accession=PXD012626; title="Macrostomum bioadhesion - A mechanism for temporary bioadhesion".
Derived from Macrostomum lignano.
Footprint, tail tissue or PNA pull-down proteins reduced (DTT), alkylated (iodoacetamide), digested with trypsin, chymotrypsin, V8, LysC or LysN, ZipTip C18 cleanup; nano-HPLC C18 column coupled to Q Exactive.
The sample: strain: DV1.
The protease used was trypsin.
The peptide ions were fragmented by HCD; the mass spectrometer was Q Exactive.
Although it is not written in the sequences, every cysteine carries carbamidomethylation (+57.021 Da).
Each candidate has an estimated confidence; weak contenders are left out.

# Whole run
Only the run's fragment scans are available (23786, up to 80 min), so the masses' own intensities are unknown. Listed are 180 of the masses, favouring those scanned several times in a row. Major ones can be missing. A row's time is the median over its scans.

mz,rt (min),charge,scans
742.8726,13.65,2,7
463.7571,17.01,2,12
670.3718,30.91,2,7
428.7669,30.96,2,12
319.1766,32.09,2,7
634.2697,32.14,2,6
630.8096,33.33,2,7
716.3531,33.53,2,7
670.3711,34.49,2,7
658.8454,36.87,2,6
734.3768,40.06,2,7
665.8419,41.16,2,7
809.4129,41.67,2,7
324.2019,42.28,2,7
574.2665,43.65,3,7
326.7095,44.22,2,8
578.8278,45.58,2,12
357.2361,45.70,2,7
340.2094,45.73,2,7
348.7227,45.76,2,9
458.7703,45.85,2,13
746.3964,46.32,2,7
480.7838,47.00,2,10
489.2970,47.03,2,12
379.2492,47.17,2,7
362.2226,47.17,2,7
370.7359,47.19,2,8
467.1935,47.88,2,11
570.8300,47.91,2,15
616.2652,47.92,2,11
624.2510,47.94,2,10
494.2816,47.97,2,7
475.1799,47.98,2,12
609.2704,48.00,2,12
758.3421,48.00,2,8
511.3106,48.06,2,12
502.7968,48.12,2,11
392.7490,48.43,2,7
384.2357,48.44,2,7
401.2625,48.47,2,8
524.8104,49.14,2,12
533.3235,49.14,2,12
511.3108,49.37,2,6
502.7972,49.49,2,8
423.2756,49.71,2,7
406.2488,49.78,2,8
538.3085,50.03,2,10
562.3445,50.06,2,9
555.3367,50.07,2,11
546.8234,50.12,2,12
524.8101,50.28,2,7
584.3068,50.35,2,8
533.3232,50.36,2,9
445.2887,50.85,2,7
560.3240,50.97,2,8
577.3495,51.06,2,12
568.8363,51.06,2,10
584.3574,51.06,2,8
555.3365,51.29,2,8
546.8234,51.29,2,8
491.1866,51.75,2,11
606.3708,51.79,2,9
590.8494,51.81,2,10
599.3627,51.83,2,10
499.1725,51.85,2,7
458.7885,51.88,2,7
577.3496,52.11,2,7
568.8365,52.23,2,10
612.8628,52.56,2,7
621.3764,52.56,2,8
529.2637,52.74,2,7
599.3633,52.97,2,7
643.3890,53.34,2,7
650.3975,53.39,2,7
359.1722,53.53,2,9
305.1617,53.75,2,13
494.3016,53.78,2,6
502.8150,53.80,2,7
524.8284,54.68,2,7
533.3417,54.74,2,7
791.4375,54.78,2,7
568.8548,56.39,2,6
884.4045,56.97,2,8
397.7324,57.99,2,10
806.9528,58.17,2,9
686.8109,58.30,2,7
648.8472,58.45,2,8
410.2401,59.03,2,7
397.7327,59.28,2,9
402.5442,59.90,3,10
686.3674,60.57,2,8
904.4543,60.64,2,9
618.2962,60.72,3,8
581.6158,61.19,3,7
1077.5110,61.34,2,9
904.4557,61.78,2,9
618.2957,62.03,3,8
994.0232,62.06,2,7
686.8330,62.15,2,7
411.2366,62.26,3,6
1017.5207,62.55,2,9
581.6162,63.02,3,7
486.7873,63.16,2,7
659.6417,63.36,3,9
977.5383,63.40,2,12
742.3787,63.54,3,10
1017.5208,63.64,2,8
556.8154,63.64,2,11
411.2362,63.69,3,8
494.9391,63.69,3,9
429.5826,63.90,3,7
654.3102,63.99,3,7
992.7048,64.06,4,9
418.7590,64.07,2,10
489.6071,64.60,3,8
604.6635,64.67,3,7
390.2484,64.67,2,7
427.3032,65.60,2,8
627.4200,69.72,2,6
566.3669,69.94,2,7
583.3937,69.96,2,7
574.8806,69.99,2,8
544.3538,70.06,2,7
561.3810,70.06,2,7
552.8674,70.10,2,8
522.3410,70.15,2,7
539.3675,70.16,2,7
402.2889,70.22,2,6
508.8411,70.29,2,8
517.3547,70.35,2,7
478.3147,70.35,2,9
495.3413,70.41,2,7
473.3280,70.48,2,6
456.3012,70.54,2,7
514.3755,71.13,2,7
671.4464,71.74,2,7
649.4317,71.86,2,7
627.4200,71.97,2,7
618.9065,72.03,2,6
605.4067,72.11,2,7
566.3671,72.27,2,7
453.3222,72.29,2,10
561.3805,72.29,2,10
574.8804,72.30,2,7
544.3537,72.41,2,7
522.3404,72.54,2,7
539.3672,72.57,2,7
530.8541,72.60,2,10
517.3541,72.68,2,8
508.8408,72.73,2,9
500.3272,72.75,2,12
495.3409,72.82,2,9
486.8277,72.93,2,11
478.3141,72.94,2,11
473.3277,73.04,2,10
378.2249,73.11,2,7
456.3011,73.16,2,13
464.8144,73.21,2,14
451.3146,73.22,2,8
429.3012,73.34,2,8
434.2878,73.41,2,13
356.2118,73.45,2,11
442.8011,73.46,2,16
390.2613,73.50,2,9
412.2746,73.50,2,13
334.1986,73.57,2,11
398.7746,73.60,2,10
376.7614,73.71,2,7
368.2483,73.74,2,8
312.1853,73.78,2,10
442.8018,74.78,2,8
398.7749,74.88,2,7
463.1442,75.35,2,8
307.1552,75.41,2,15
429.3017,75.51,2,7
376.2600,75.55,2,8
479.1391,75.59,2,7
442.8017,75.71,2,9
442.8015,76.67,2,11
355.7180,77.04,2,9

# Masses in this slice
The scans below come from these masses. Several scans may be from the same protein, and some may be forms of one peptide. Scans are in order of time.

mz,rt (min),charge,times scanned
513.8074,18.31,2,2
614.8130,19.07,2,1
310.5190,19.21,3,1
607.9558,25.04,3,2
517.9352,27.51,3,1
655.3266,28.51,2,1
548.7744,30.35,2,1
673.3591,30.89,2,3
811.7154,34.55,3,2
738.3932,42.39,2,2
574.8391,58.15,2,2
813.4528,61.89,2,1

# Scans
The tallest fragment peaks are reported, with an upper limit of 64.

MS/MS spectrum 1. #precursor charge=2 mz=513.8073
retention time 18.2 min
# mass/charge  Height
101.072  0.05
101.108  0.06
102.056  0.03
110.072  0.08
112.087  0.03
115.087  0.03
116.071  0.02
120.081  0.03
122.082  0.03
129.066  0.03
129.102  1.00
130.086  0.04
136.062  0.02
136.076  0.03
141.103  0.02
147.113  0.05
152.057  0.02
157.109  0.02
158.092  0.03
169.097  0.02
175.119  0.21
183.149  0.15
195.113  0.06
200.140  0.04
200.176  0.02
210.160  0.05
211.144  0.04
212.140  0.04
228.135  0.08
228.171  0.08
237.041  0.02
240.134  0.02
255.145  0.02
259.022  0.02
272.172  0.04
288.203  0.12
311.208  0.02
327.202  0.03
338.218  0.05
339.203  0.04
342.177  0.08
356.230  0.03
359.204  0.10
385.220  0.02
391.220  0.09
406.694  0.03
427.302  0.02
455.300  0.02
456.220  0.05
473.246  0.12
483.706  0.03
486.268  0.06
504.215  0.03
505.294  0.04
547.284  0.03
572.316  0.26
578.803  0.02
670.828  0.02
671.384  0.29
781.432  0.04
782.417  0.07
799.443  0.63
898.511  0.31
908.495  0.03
Annotated peaks:
- 101.072: Q immonium
- 101.108: a1
- 112.087: R-NH3 immonium
- 157.109: y1-H2O
- 158.092: y1-NH3
- 175.119: y1
- 200.140: internal VQ-CO
- 200.176: a2
- 210.160: b2-H2O
- 211.144: b2-NH3
- 228.135: internal VQ
- 228.171: b2
- 327.202: internal VQV
- 338.218: b3-H2O
- 339.203: b3-NH3
- 342.177: y3-NH3
- 356.230: b3
- 359.204: y3
- 391.220: y7-H2O^2
- 427.302: a4
- 455.300: b4
- 456.220: y4-NH3
- 473.246: y4
- 505.294: prec-NH3^2
- 572.316: y5
- 671.384: y6
- 781.432: y7-H2O
- 782.417: y7-NH3
- 799.443: y7
- 898.511: y8
Proposed peptide: KVQVVNPSR
Confidence in the match: 98%
From: E1 ubiquitin-activating enzyme (BOX15_Mlig031265g5, A0A267DDQ3)

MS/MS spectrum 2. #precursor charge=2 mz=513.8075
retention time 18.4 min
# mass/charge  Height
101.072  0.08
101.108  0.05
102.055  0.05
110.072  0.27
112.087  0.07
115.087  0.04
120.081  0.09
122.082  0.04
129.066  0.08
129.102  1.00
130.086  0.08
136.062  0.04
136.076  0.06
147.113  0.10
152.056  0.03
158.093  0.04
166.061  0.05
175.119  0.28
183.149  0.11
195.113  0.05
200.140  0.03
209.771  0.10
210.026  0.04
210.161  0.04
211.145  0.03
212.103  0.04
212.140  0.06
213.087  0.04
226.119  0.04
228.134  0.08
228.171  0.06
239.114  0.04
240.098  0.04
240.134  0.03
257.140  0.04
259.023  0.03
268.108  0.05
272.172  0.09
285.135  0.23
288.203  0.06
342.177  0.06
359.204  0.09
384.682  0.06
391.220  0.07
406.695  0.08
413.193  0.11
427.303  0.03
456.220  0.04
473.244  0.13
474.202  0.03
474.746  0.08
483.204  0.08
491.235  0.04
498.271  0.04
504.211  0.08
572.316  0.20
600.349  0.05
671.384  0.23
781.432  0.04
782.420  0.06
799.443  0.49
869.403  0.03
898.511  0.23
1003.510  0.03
Same precursor as scan 1 and at about the same time. The peaks in common include that scan's b2, y1, y3, y4, y5, y6, y7 and y8.
Annotated peaks:
- 101.072: Q immonium
- 101.108: a1
- 112.087: R-NH3 immonium
- 158.093: y1-NH3
- 175.119: y1
- 210.161: b2-H2O
- 211.145: b2-NH3
- 228.171: b2
- 342.177: y3-NH3
- 359.204: y3
- 391.220: y7-H2O^2
- 456.220: y4-NH3
- 473.244: y4
- 572.316: y5
- 671.384: y6
- 781.432: y7-H2O
- 782.420: y7-NH3
- 799.443: y7
- 898.511: y8
Proposed peptide: KVQVVNPSR
Confidence in the match: 99%
From: E1 ubiquitin-activating enzyme (BOX15_Mlig031265g5, A0A267DDQ3)

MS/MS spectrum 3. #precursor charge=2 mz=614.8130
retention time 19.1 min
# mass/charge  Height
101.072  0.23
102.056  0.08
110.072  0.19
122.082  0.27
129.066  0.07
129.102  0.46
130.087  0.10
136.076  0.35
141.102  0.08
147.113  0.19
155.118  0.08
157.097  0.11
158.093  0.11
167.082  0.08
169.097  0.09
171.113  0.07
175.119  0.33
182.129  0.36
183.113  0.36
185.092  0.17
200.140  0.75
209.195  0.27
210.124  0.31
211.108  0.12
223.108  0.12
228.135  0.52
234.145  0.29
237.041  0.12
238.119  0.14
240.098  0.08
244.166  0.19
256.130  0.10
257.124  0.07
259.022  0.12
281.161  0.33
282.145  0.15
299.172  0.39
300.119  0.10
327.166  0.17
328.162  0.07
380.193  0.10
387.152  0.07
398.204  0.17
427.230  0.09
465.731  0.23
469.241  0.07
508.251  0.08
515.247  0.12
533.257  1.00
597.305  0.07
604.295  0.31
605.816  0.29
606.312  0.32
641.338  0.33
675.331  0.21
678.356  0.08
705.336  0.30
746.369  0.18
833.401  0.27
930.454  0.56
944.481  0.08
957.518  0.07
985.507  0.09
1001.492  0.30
Annotated peaks:
- 101.072: a1
- 129.102: y1-H2O
- 130.087: y1-NH3
- 141.102: internal AP-CO
- 147.113: y1
- 157.097: internal PS-CO
- 167.082: internal PS-H2O
- 169.097: internal AP
- 171.113: internal VA
- 185.092: internal PS
- 200.140: a2
- 210.124: b2-H2O
- 211.108: b2-NH3
- 228.135: b2
- 234.145: y2
- 238.119: internal APS-H2O
- 256.130: internal APS
- 281.161: b3-H2O
- 282.145: b3-NH3
- 299.172: b3
- 300.119: internal PSD
- 327.166: internal APSA
- 387.152: internal PSDS
- 398.204: internal PSAAA
- 465.731: y10^2
- 515.247: y5-H2O
- 533.257: y5
- 604.295: y6
- 675.331: y7
- 678.356: b8-H2O
- 746.369: y8
- 833.401: y9
- 930.454: y10
- 1001.492: y11
Proposed peptide: QVAPSAAAPSDSK
Confidence in the match: 99%
From: Nuclear pore complex protein Nup153 (A0A1I8GUE6)

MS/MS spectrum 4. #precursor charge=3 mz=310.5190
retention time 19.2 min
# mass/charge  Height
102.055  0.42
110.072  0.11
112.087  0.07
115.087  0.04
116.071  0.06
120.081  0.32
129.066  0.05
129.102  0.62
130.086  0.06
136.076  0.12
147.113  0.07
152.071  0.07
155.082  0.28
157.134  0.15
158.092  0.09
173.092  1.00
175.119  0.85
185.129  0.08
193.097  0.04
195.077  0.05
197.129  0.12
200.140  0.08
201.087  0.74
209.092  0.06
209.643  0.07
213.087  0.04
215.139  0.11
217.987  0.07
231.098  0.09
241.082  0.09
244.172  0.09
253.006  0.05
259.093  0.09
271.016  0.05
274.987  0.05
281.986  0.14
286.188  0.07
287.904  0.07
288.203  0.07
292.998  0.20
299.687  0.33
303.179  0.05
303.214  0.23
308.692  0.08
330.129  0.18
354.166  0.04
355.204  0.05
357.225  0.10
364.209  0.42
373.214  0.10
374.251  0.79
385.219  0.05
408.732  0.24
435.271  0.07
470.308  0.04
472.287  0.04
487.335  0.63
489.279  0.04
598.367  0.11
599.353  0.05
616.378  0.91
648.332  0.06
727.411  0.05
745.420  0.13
Annotated peaks:
- 102.055: E immonium
- 112.087: R-NH3 immonium
- 157.134: a2
- 158.092: y1-NH3
- 173.092: internal AE-CO
- 175.119: y1
- 185.129: b2
- 200.140: internal AK
- 201.087: internal AE
- 231.098: internal EE-CO
- 241.082: internal EE-H2O
- 244.172: y4^2
- 259.093: internal EE
- 286.188: y2-NH3
- 299.687: y5-H2O^2
- 303.214: y2
- 308.692: y5^2
- 330.129: internal AEE
- 357.225: y3-NH3
- 364.209: y6-H2O^2
- 373.214: y6^2
- 374.251: y3
- 408.732: y7^2
- 470.308: y4-NH3
- 487.335: y4
- 598.367: y5-H2O
- 599.353: y5-NH3
- 616.378: y5
- 727.411: y6-H2O
- 745.420: y6
Proposed peptide: IAEEIAKR
Confidence in the match: 99%
From: E1 ubiquitin-activating enzyme (BOX15_Mlig031265g5, A0A267DDQ3)

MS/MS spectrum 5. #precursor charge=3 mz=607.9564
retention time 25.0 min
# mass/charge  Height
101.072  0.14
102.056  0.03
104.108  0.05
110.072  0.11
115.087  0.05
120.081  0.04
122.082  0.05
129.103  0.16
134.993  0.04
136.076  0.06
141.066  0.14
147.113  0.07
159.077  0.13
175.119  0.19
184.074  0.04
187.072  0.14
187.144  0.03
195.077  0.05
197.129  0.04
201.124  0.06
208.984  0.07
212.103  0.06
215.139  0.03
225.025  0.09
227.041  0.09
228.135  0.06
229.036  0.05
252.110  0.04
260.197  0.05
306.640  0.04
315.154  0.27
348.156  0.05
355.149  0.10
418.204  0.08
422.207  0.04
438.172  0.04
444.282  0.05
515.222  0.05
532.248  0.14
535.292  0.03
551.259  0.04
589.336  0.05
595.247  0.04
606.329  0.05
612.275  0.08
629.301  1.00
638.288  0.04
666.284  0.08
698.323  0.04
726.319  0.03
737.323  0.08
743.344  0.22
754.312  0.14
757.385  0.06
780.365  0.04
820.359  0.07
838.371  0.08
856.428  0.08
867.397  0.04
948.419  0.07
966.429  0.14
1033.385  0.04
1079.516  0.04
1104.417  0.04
Annotated peaks:
- 101.072: Q immonium
- 102.056: E immonium
- 110.072: H immonium
- 159.077: a2
- 175.119: y1
- 187.072: b2
- 212.103: internal NP
- 228.135: internal LN
- 252.110: internal NH
- 306.640: y5-NH3^2
- 315.154: y5^2
- 418.204: y3
- 438.172: internal DNHA
- 515.222: y4-NH3
- 532.248: y4
- 612.275: y5-NH3
- 629.301: y5
- 638.288: a6
- 666.284: b6
- 726.319: y6-NH3
- 737.323: b7
- 743.344: y6
- 820.359: b8-H2O
- 838.371: b8
- 856.428: y7
- 867.397: y15-NH3^2
- 948.419: b9-H2O
- 966.429: b9
- 1079.516: b10
Proposed peptide: ADLDNHATQLNPNNER
Confidence in the match: 99%
From: Uncharacterized protein (BOX15_Mlig011114g3, A0A267DSF9)

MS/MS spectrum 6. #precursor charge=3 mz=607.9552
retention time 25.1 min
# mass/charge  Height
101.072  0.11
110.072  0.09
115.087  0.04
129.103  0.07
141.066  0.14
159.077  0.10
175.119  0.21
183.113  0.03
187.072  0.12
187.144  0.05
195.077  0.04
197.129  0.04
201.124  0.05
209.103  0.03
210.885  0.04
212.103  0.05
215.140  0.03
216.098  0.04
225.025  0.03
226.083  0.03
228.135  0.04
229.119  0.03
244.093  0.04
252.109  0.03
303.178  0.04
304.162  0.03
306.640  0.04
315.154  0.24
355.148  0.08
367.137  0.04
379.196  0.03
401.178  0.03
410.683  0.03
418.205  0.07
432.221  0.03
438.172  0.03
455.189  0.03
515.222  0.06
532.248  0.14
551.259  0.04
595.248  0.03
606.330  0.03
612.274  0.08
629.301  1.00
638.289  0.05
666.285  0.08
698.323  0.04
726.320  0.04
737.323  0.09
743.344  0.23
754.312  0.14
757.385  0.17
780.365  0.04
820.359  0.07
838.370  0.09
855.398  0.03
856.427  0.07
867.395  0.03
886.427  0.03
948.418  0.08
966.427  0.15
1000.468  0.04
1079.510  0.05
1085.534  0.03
The same precursor as scan 5 and at about the same time. Recurring here: scan 5's b10, y1, y3, y4, y5, y5^2, y6 and y7.
Annotated peaks:
- 101.072: Q immonium
- 110.072: H immonium
- 159.077: a2
- 175.119: y1
- 187.072: b2
- 201.124: internal DL-CO
- 209.103: internal HA
- 212.103: internal NP
- 216.098: internal NE-CO
- 226.083: internal NE-H2O
- 228.135: internal LN
- 229.119: internal DL
- 244.093: internal NE
- 252.109: internal NH
- 304.162: y2
- 306.640: y5-NH3^2
- 315.154: y5^2
- 367.137: internal DNH
- 401.178: y3-NH3
- 410.683: b8-H2O^2
- 418.205: y3
- 438.172: internal DNHA
- 455.189: internal PNNE
- 515.222: y4-NH3
- 532.248: y4
- 612.274: y5-NH3
- 629.301: y5
- 638.289: a6
- 666.285: b6
- 726.320: y6-NH3
- 737.323: b7
- 743.344: y6
- 820.359: b8-H2O
- 838.370: b8
- 856.427: y7
- 867.395: y15-NH3^2
- 948.418: b9-H2O
- 966.427: b9
- 1079.510: b10
- 1085.534: y9
Proposed peptide: ADLDNHATQLNPNNER
Confidence in the match: 99%
From: Uncharacterized protein (BOX15_Mlig011114g3, A0A267DSF9)

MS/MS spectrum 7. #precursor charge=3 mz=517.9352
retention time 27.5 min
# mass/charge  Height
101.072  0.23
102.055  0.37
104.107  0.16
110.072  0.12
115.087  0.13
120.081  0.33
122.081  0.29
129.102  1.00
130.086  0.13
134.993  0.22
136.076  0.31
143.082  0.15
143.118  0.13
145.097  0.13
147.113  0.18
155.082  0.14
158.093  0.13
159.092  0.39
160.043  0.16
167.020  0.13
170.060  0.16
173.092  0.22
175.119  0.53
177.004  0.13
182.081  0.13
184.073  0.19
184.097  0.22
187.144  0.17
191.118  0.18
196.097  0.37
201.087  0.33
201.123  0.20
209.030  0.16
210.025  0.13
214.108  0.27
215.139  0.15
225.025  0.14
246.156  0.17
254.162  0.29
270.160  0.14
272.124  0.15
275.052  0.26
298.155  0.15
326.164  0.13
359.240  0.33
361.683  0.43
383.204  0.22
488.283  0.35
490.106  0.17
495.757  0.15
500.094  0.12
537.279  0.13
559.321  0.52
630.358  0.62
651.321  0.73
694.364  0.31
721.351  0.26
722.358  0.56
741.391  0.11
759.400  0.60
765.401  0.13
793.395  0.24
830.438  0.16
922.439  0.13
Annotated peaks:
- 102.055: E immonium
- 158.093: y1-NH3
- 175.119: y1
- 246.156: y2
- 254.162: b2
- 272.124: internal AAE
- 326.164: b6^2
- 359.240: y3
- 361.683: b7^2
- 383.204: b3
- 488.283: y4
- 537.279: b5
- 559.321: y5
- 630.358: y6
- 651.321: b6
- 694.364: a7
- 722.358: b7
- 741.391: y7-H2O
- 759.400: y7
- 765.401: a8
- 793.395: b8
- 830.438: y8
- 922.439: b9
Proposed peptide: RPEPGNAAEAAELAR
Confidence in the match: 99%
From: E1 ubiquitin-activating enzyme (BOX15_Mlig031265g5, A0A267DDQ3)

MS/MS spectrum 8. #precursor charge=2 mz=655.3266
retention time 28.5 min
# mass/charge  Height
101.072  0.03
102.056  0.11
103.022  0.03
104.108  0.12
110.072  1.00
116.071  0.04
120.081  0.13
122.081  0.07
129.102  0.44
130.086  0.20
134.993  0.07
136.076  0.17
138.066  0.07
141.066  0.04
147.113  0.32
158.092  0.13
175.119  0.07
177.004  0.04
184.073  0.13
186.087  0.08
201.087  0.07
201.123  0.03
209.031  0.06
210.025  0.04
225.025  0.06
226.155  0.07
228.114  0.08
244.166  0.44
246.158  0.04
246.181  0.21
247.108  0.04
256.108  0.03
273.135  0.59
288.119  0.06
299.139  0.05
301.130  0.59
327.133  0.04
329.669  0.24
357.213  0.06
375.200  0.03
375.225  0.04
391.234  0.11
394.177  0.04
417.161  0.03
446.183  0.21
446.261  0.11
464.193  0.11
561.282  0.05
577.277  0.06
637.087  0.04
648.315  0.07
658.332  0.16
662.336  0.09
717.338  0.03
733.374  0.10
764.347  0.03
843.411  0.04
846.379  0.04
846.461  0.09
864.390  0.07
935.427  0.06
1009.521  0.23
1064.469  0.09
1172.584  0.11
Annotated peaks:
- 102.056: E immonium
- 110.072: H immonium
- 129.102: y1-H2O
- 130.086: y1-NH3
- 136.076: Y immonium
- 147.113: y1
- 201.087: internal EA
- 246.181: y2
- 273.135: a2
- 288.119: internal ASE
- 299.139: internal YY-CO
- 301.130: b2
- 327.133: internal YY
- 357.213: y3-H2O
- 375.225: y3
- 417.161: internal SEAE
- 446.183: b3-H2O
- 446.261: y4
- 464.193: b3
- 577.277: b4
- 648.315: b5
- 662.336: y6
- 717.338: b6-H2O
- 733.374: y7
- 846.379: b7-H2O
- 846.461: y8
- 864.390: b7
- 935.427: b8
- 1009.521: y9
- 1064.469: b9
- 1172.584: y10
Proposed peptide: HYYLASEAEVK
Confidence in the match: 99%
From: a variant or close relative of Phosphoglycerate mutase (BOX15_Mlig015371g1, A0A267EKS2)

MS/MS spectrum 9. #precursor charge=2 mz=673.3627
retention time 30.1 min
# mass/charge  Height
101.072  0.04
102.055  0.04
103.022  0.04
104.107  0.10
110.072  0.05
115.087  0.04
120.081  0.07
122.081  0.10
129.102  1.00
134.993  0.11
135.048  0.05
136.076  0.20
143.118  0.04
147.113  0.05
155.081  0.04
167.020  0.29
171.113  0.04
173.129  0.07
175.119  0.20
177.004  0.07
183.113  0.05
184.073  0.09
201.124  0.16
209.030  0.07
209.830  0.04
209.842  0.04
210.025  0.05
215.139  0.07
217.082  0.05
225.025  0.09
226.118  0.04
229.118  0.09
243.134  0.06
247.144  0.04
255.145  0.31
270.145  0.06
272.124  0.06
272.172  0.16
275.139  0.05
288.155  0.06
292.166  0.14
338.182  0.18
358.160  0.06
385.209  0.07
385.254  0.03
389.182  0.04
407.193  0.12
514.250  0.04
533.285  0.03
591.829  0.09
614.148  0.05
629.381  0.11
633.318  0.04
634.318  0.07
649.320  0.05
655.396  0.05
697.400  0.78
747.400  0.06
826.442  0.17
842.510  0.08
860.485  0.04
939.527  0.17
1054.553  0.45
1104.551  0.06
Annotated peaks:
- 101.072: Q immonium
- 102.055: E immonium
- 136.076: Y immonium
- 175.119: y1
- 201.124: internal DL-CO
- 215.139: internal LE-CO
- 229.118: internal DL
- 243.134: internal LE
- 255.145: y2-NH3
- 272.172: y2
- 275.139: b2-NH3
- 292.166: b2
- 358.160: internal DLE
- 385.254: y3
- 389.182: b3-H2O
- 407.193: b3
- 591.829: y10^2
- 649.320: b5
- 697.400: y6
- 826.442: y7
- 939.527: y8
- 1054.553: y9
Proposed peptide: YKDLEPSQLPR
Confidence in the match: 99%
From: Phosphoglycerate mutase (BOX15_Mlig015371g1, A0A267EKS2)

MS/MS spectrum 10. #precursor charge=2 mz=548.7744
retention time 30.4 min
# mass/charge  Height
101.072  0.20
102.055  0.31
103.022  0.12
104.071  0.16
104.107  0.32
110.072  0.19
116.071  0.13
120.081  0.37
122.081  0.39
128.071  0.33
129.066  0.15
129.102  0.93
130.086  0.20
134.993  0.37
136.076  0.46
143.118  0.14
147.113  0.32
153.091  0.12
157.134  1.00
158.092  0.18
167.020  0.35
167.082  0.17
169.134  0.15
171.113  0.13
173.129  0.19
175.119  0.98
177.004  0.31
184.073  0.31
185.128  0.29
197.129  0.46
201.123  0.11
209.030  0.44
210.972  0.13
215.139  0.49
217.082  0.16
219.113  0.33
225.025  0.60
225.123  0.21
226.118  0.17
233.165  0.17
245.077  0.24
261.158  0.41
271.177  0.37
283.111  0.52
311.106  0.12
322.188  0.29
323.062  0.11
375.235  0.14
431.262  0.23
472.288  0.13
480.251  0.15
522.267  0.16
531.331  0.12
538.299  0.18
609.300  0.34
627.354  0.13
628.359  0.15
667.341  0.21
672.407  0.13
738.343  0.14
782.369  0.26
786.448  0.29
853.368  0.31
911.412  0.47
Annotated peaks:
- 101.072: Q immonium
- 129.102: y1-H2O
- 130.086: y1-NH3
- 136.076: Y immonium
- 147.113: y1
- 261.158: y2
- 283.111: a2
- 311.106: b2
- 431.262: y4
- 672.407: y6
- 786.448: y8
Proposed peptide: M(ox)YGGLQGLNK
Confidence in the match: 80%
Lower-ranked matches: ALEDEYTVR via the M+1 peak (10%)
Another sequence also explains some of the peaks.
From: Phosphoglycerate mutase (BOX15_Mlig015371g1, A0A267EKS2), if the peptide is right

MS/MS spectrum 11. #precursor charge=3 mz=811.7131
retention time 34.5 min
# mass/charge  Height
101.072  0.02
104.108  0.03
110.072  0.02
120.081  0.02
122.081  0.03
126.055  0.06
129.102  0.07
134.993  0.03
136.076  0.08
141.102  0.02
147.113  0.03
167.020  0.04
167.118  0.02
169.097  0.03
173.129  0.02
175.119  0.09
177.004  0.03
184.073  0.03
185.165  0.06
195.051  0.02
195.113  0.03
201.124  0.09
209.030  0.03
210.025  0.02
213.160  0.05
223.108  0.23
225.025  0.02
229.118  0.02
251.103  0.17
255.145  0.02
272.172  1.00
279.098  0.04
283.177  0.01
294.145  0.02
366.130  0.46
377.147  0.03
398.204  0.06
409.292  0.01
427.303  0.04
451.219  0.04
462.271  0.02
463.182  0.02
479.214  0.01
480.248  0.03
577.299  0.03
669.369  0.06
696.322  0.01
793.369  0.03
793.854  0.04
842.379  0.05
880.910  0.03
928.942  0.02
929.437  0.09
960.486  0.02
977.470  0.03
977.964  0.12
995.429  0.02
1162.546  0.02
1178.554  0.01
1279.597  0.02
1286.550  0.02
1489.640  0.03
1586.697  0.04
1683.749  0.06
Annotated peaks:
- 101.072: Q immonium
- 136.076: Y immonium
- 141.102: internal PA-CO
- 167.118: internal PP-CO
- 169.097: internal PA
- 175.119: y1
- 195.113: internal PP
- 201.124: internal DI-CO
- 223.108: a2
- 229.118: internal DI
- 251.103: b2
- 255.145: y2-NH3
- 272.172: y2
- 279.098: internal YD
- 283.177: internal PGK
- 366.130: b3
- 398.204: internal PGKD
- 451.219: a4
- 462.271: internal PPPAV
- 479.214: b4
- 480.248: internal PPAVD
- 577.299: internal PPPAVD
- 669.369: y6
- 880.910: y16^2
- 929.437: y17^2
- 960.486: y8
- 977.964: y18^2
- 1162.546: y10
Proposed peptide: SYDIPPPAVDTDSDQYPGKDPR
Confidence in the match: 90%
From: Phosphoglycerate mutase (BOX15_Mlig015371g1, A0A267EKS2)

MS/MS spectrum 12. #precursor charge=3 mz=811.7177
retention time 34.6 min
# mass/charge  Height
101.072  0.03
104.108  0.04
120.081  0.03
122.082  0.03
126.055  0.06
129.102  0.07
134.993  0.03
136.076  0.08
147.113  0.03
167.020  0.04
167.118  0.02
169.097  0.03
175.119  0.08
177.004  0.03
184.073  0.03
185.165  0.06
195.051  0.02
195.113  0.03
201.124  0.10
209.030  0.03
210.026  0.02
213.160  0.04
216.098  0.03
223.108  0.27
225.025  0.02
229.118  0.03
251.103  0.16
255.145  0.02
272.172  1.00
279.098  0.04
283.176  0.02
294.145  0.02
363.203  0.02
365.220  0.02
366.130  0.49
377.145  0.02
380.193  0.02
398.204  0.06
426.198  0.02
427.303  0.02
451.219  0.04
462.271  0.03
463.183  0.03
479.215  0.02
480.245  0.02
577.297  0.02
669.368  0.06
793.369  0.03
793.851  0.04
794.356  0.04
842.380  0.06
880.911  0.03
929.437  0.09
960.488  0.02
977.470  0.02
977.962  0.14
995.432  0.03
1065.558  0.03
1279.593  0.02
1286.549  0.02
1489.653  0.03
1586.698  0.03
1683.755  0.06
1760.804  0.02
The same precursor as scan 11 and at about the same time. The peaks in common include that scan's b4, y1, y2, y6, y8, y16^2, y17^2 and y18^2.
Annotated peaks:
- 101.072: Q immonium
- 136.076: Y immonium
- 167.118: internal PP-CO
- 169.097: internal PA
- 175.119: y1
- 195.113: internal PP
- 201.124: internal DI-CO
- 223.108: a2
- 229.118: internal DI
- 251.103: b2
- 255.145: y2-NH3
- 272.172: y2
- 279.098: internal YD
- 283.176: internal PGK
- 363.203: internal PPPA
- 365.220: internal PPAV
- 366.130: b3
- 398.204: internal PGKD
- 451.219: a4
- 462.271: internal PPPAV
- 479.215: b4
- 480.245: internal PPAVD
- 577.297: internal PPPAVD
- 669.368: y6
- 880.911: y16^2
- 929.437: y17^2
- 960.488: y8
- 977.962: y18^2
- 1760.804: y16
Proposed peptide: SYDIPPPAVDTDSDQYPGKDPR
Confidence in the match: 90%
From: Phosphoglycerate mutase (BOX15_Mlig015371g1, A0A267EKS2)

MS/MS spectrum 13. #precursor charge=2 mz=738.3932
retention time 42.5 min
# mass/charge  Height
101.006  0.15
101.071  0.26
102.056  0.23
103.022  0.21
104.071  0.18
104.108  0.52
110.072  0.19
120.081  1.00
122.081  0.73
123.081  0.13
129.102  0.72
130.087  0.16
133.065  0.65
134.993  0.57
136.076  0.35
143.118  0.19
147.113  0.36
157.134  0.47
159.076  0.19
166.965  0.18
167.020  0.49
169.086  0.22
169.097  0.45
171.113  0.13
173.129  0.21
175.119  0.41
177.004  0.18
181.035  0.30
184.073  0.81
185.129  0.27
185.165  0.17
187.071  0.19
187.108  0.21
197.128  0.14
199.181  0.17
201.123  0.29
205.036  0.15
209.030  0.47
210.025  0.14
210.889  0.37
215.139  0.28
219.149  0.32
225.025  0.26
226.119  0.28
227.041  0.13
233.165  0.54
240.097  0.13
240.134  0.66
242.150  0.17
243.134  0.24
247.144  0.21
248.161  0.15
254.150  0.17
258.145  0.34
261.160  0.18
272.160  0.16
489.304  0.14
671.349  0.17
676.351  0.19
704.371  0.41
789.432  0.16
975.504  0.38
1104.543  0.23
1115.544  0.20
Annotated peaks:
- 102.056: E immonium
- 129.102: y1-H2O
- 130.087: y1-NH3
- 147.113: y1
- 169.097: b2-H2O
- 187.108: b2
- 240.134: b3-H2O
- 258.145: b3
- 676.351: y6
- 789.432: y7
- 975.504: y9
- 1104.543: y10
Proposed peptide: VSALEGELTEDAIK via the M+1 peak
Confidence in the match: 90%
From: E1 ubiquitin-activating enzyme (BOX15_Mlig031265g5, A0A267DDQ3)

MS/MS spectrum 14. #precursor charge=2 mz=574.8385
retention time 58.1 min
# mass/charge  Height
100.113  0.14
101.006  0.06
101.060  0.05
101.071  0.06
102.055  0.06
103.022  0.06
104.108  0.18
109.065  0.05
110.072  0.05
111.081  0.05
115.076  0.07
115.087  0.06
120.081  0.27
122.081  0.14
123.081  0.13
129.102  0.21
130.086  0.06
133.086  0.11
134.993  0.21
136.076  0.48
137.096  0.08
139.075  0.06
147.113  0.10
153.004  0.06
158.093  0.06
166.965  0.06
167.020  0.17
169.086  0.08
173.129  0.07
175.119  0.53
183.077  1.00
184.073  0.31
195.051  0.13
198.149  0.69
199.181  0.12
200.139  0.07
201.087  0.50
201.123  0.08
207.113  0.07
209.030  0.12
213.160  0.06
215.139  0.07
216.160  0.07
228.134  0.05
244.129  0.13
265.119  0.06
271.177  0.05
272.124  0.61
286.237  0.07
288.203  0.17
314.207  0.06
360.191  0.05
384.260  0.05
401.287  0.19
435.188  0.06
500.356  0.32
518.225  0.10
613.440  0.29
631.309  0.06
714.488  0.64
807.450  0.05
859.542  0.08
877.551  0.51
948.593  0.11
Annotated peaks:
- 102.055: a1
- 136.076: Y immonium
- 158.093: y1-NH3
- 175.119: y1
- 183.077: b2-H2O
- 201.087: b2
- 213.160: internal LV
- 215.139: internal TL
- 244.129: a3
- 265.119: internal YT
- 271.177: y2-NH3
- 272.124: b3
- 288.203: y2
- 314.207: internal TLV
- 384.260: y3-NH3
- 401.287: y3
- 435.188: b4
- 500.356: y4
- 518.225: b5-H2O
- 613.440: y5
- 631.309: b6-H2O
- 714.488: y6
- 859.542: y7-H2O
- 877.551: y7
- 948.593: y8
Proposed peptide: (ac)-SAAYTLVLIR
Confidence in the match: 99%
From: Phosphoglycerate mutase (BOX15_Mlig015371g1, A0A267EKS2)

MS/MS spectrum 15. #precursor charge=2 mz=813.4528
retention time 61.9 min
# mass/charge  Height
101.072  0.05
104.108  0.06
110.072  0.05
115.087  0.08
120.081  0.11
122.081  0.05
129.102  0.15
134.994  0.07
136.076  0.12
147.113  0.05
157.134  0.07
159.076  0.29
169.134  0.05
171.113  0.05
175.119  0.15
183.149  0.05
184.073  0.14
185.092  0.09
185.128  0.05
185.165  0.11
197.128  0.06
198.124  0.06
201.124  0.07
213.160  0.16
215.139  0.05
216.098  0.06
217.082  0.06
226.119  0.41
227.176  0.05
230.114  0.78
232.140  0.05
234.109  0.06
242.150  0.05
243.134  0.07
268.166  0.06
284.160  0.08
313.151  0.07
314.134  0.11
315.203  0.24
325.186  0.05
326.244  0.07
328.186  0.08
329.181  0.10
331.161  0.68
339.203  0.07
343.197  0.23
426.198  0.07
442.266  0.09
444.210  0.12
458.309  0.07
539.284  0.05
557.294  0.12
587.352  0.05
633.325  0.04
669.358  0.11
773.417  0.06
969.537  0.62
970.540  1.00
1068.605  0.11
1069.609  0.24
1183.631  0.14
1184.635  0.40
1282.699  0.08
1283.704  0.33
Annotated peaks: nothing assigned
Proposed peptide: unknown
Some peaks fit a peptide that may have been co-isolated: TGAIVDVPVGEELLGR, 2+, precursor 812.95. Ions: b2 159.076, y1 175.119, b3 230.114, y2 232.140, b4 343.197, b5 442.266, y4 458.309, b6 557.294, y5 587.352, y7 773.417, y9 969.537, y10 1068.605, y11 1183.631, y12 1282.699

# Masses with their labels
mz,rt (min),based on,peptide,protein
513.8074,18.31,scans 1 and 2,KVQVVNPSR,E1 ubiquitin-activating enzyme (A0A267DDQ3)
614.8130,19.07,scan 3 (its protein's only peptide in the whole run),QVAPSAAAPSDSK,Nuclear pore complex protein Nup153 (A0A1I8GUE6) (rests on one peptide)
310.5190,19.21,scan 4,IAEEIAKR,E1 ubiquitin-activating enzyme (A0A267DDQ3)
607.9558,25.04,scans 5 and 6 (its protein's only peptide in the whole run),ADLDNHATQLNPNNER,Uncharacterized protein (A0A267DSF9) (rests on one peptide)
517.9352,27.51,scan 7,RPEPGNAAEAAELAR,E1 ubiquitin-activating enzyme (A0A267DDQ3)
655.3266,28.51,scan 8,HYYLASEAEVK,a variant or close relative of Phosphoglycerate mutase (A0A267EKS2)
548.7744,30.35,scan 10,M(ox)YGGLQGLNK (uncertain),"Phosphoglycerate mutase (A0A267EKS2), if the peptide is right"
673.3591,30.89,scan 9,YKDLEPSQLPR,Phosphoglycerate mutase (A0A267EKS2)
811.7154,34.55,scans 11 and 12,SYDIPPPAVDTDSDQYPGKDPR,Phosphoglycerate mutase (A0A267EKS2)
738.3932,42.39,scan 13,VSALEGELTEDAIK via the M+1 peak,E1 ubiquitin-activating enzyme (A0A267DDQ3)
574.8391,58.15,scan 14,(ac)-SAAYTLVLIR,Phosphoglycerate mutase (A0A267EKS2)
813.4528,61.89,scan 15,not assigned,-

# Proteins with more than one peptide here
- Scans 1, 2, 4, 7 and 13: 4 peptides of E1 ubiquitin-activating enzyme (BOX15_Mlig031265g5, A0A267DDQ3). These scans cover residues 146-159, 268-276 and 349-371 of its 1061 residues.
- Scans 8, 9, 11, 12 and 14: 4 peptides of Phosphoglycerate mutase (BOX15_Mlig015371g1, A0A267EKS2) or of its close relatives. Scan 10 may belong here too.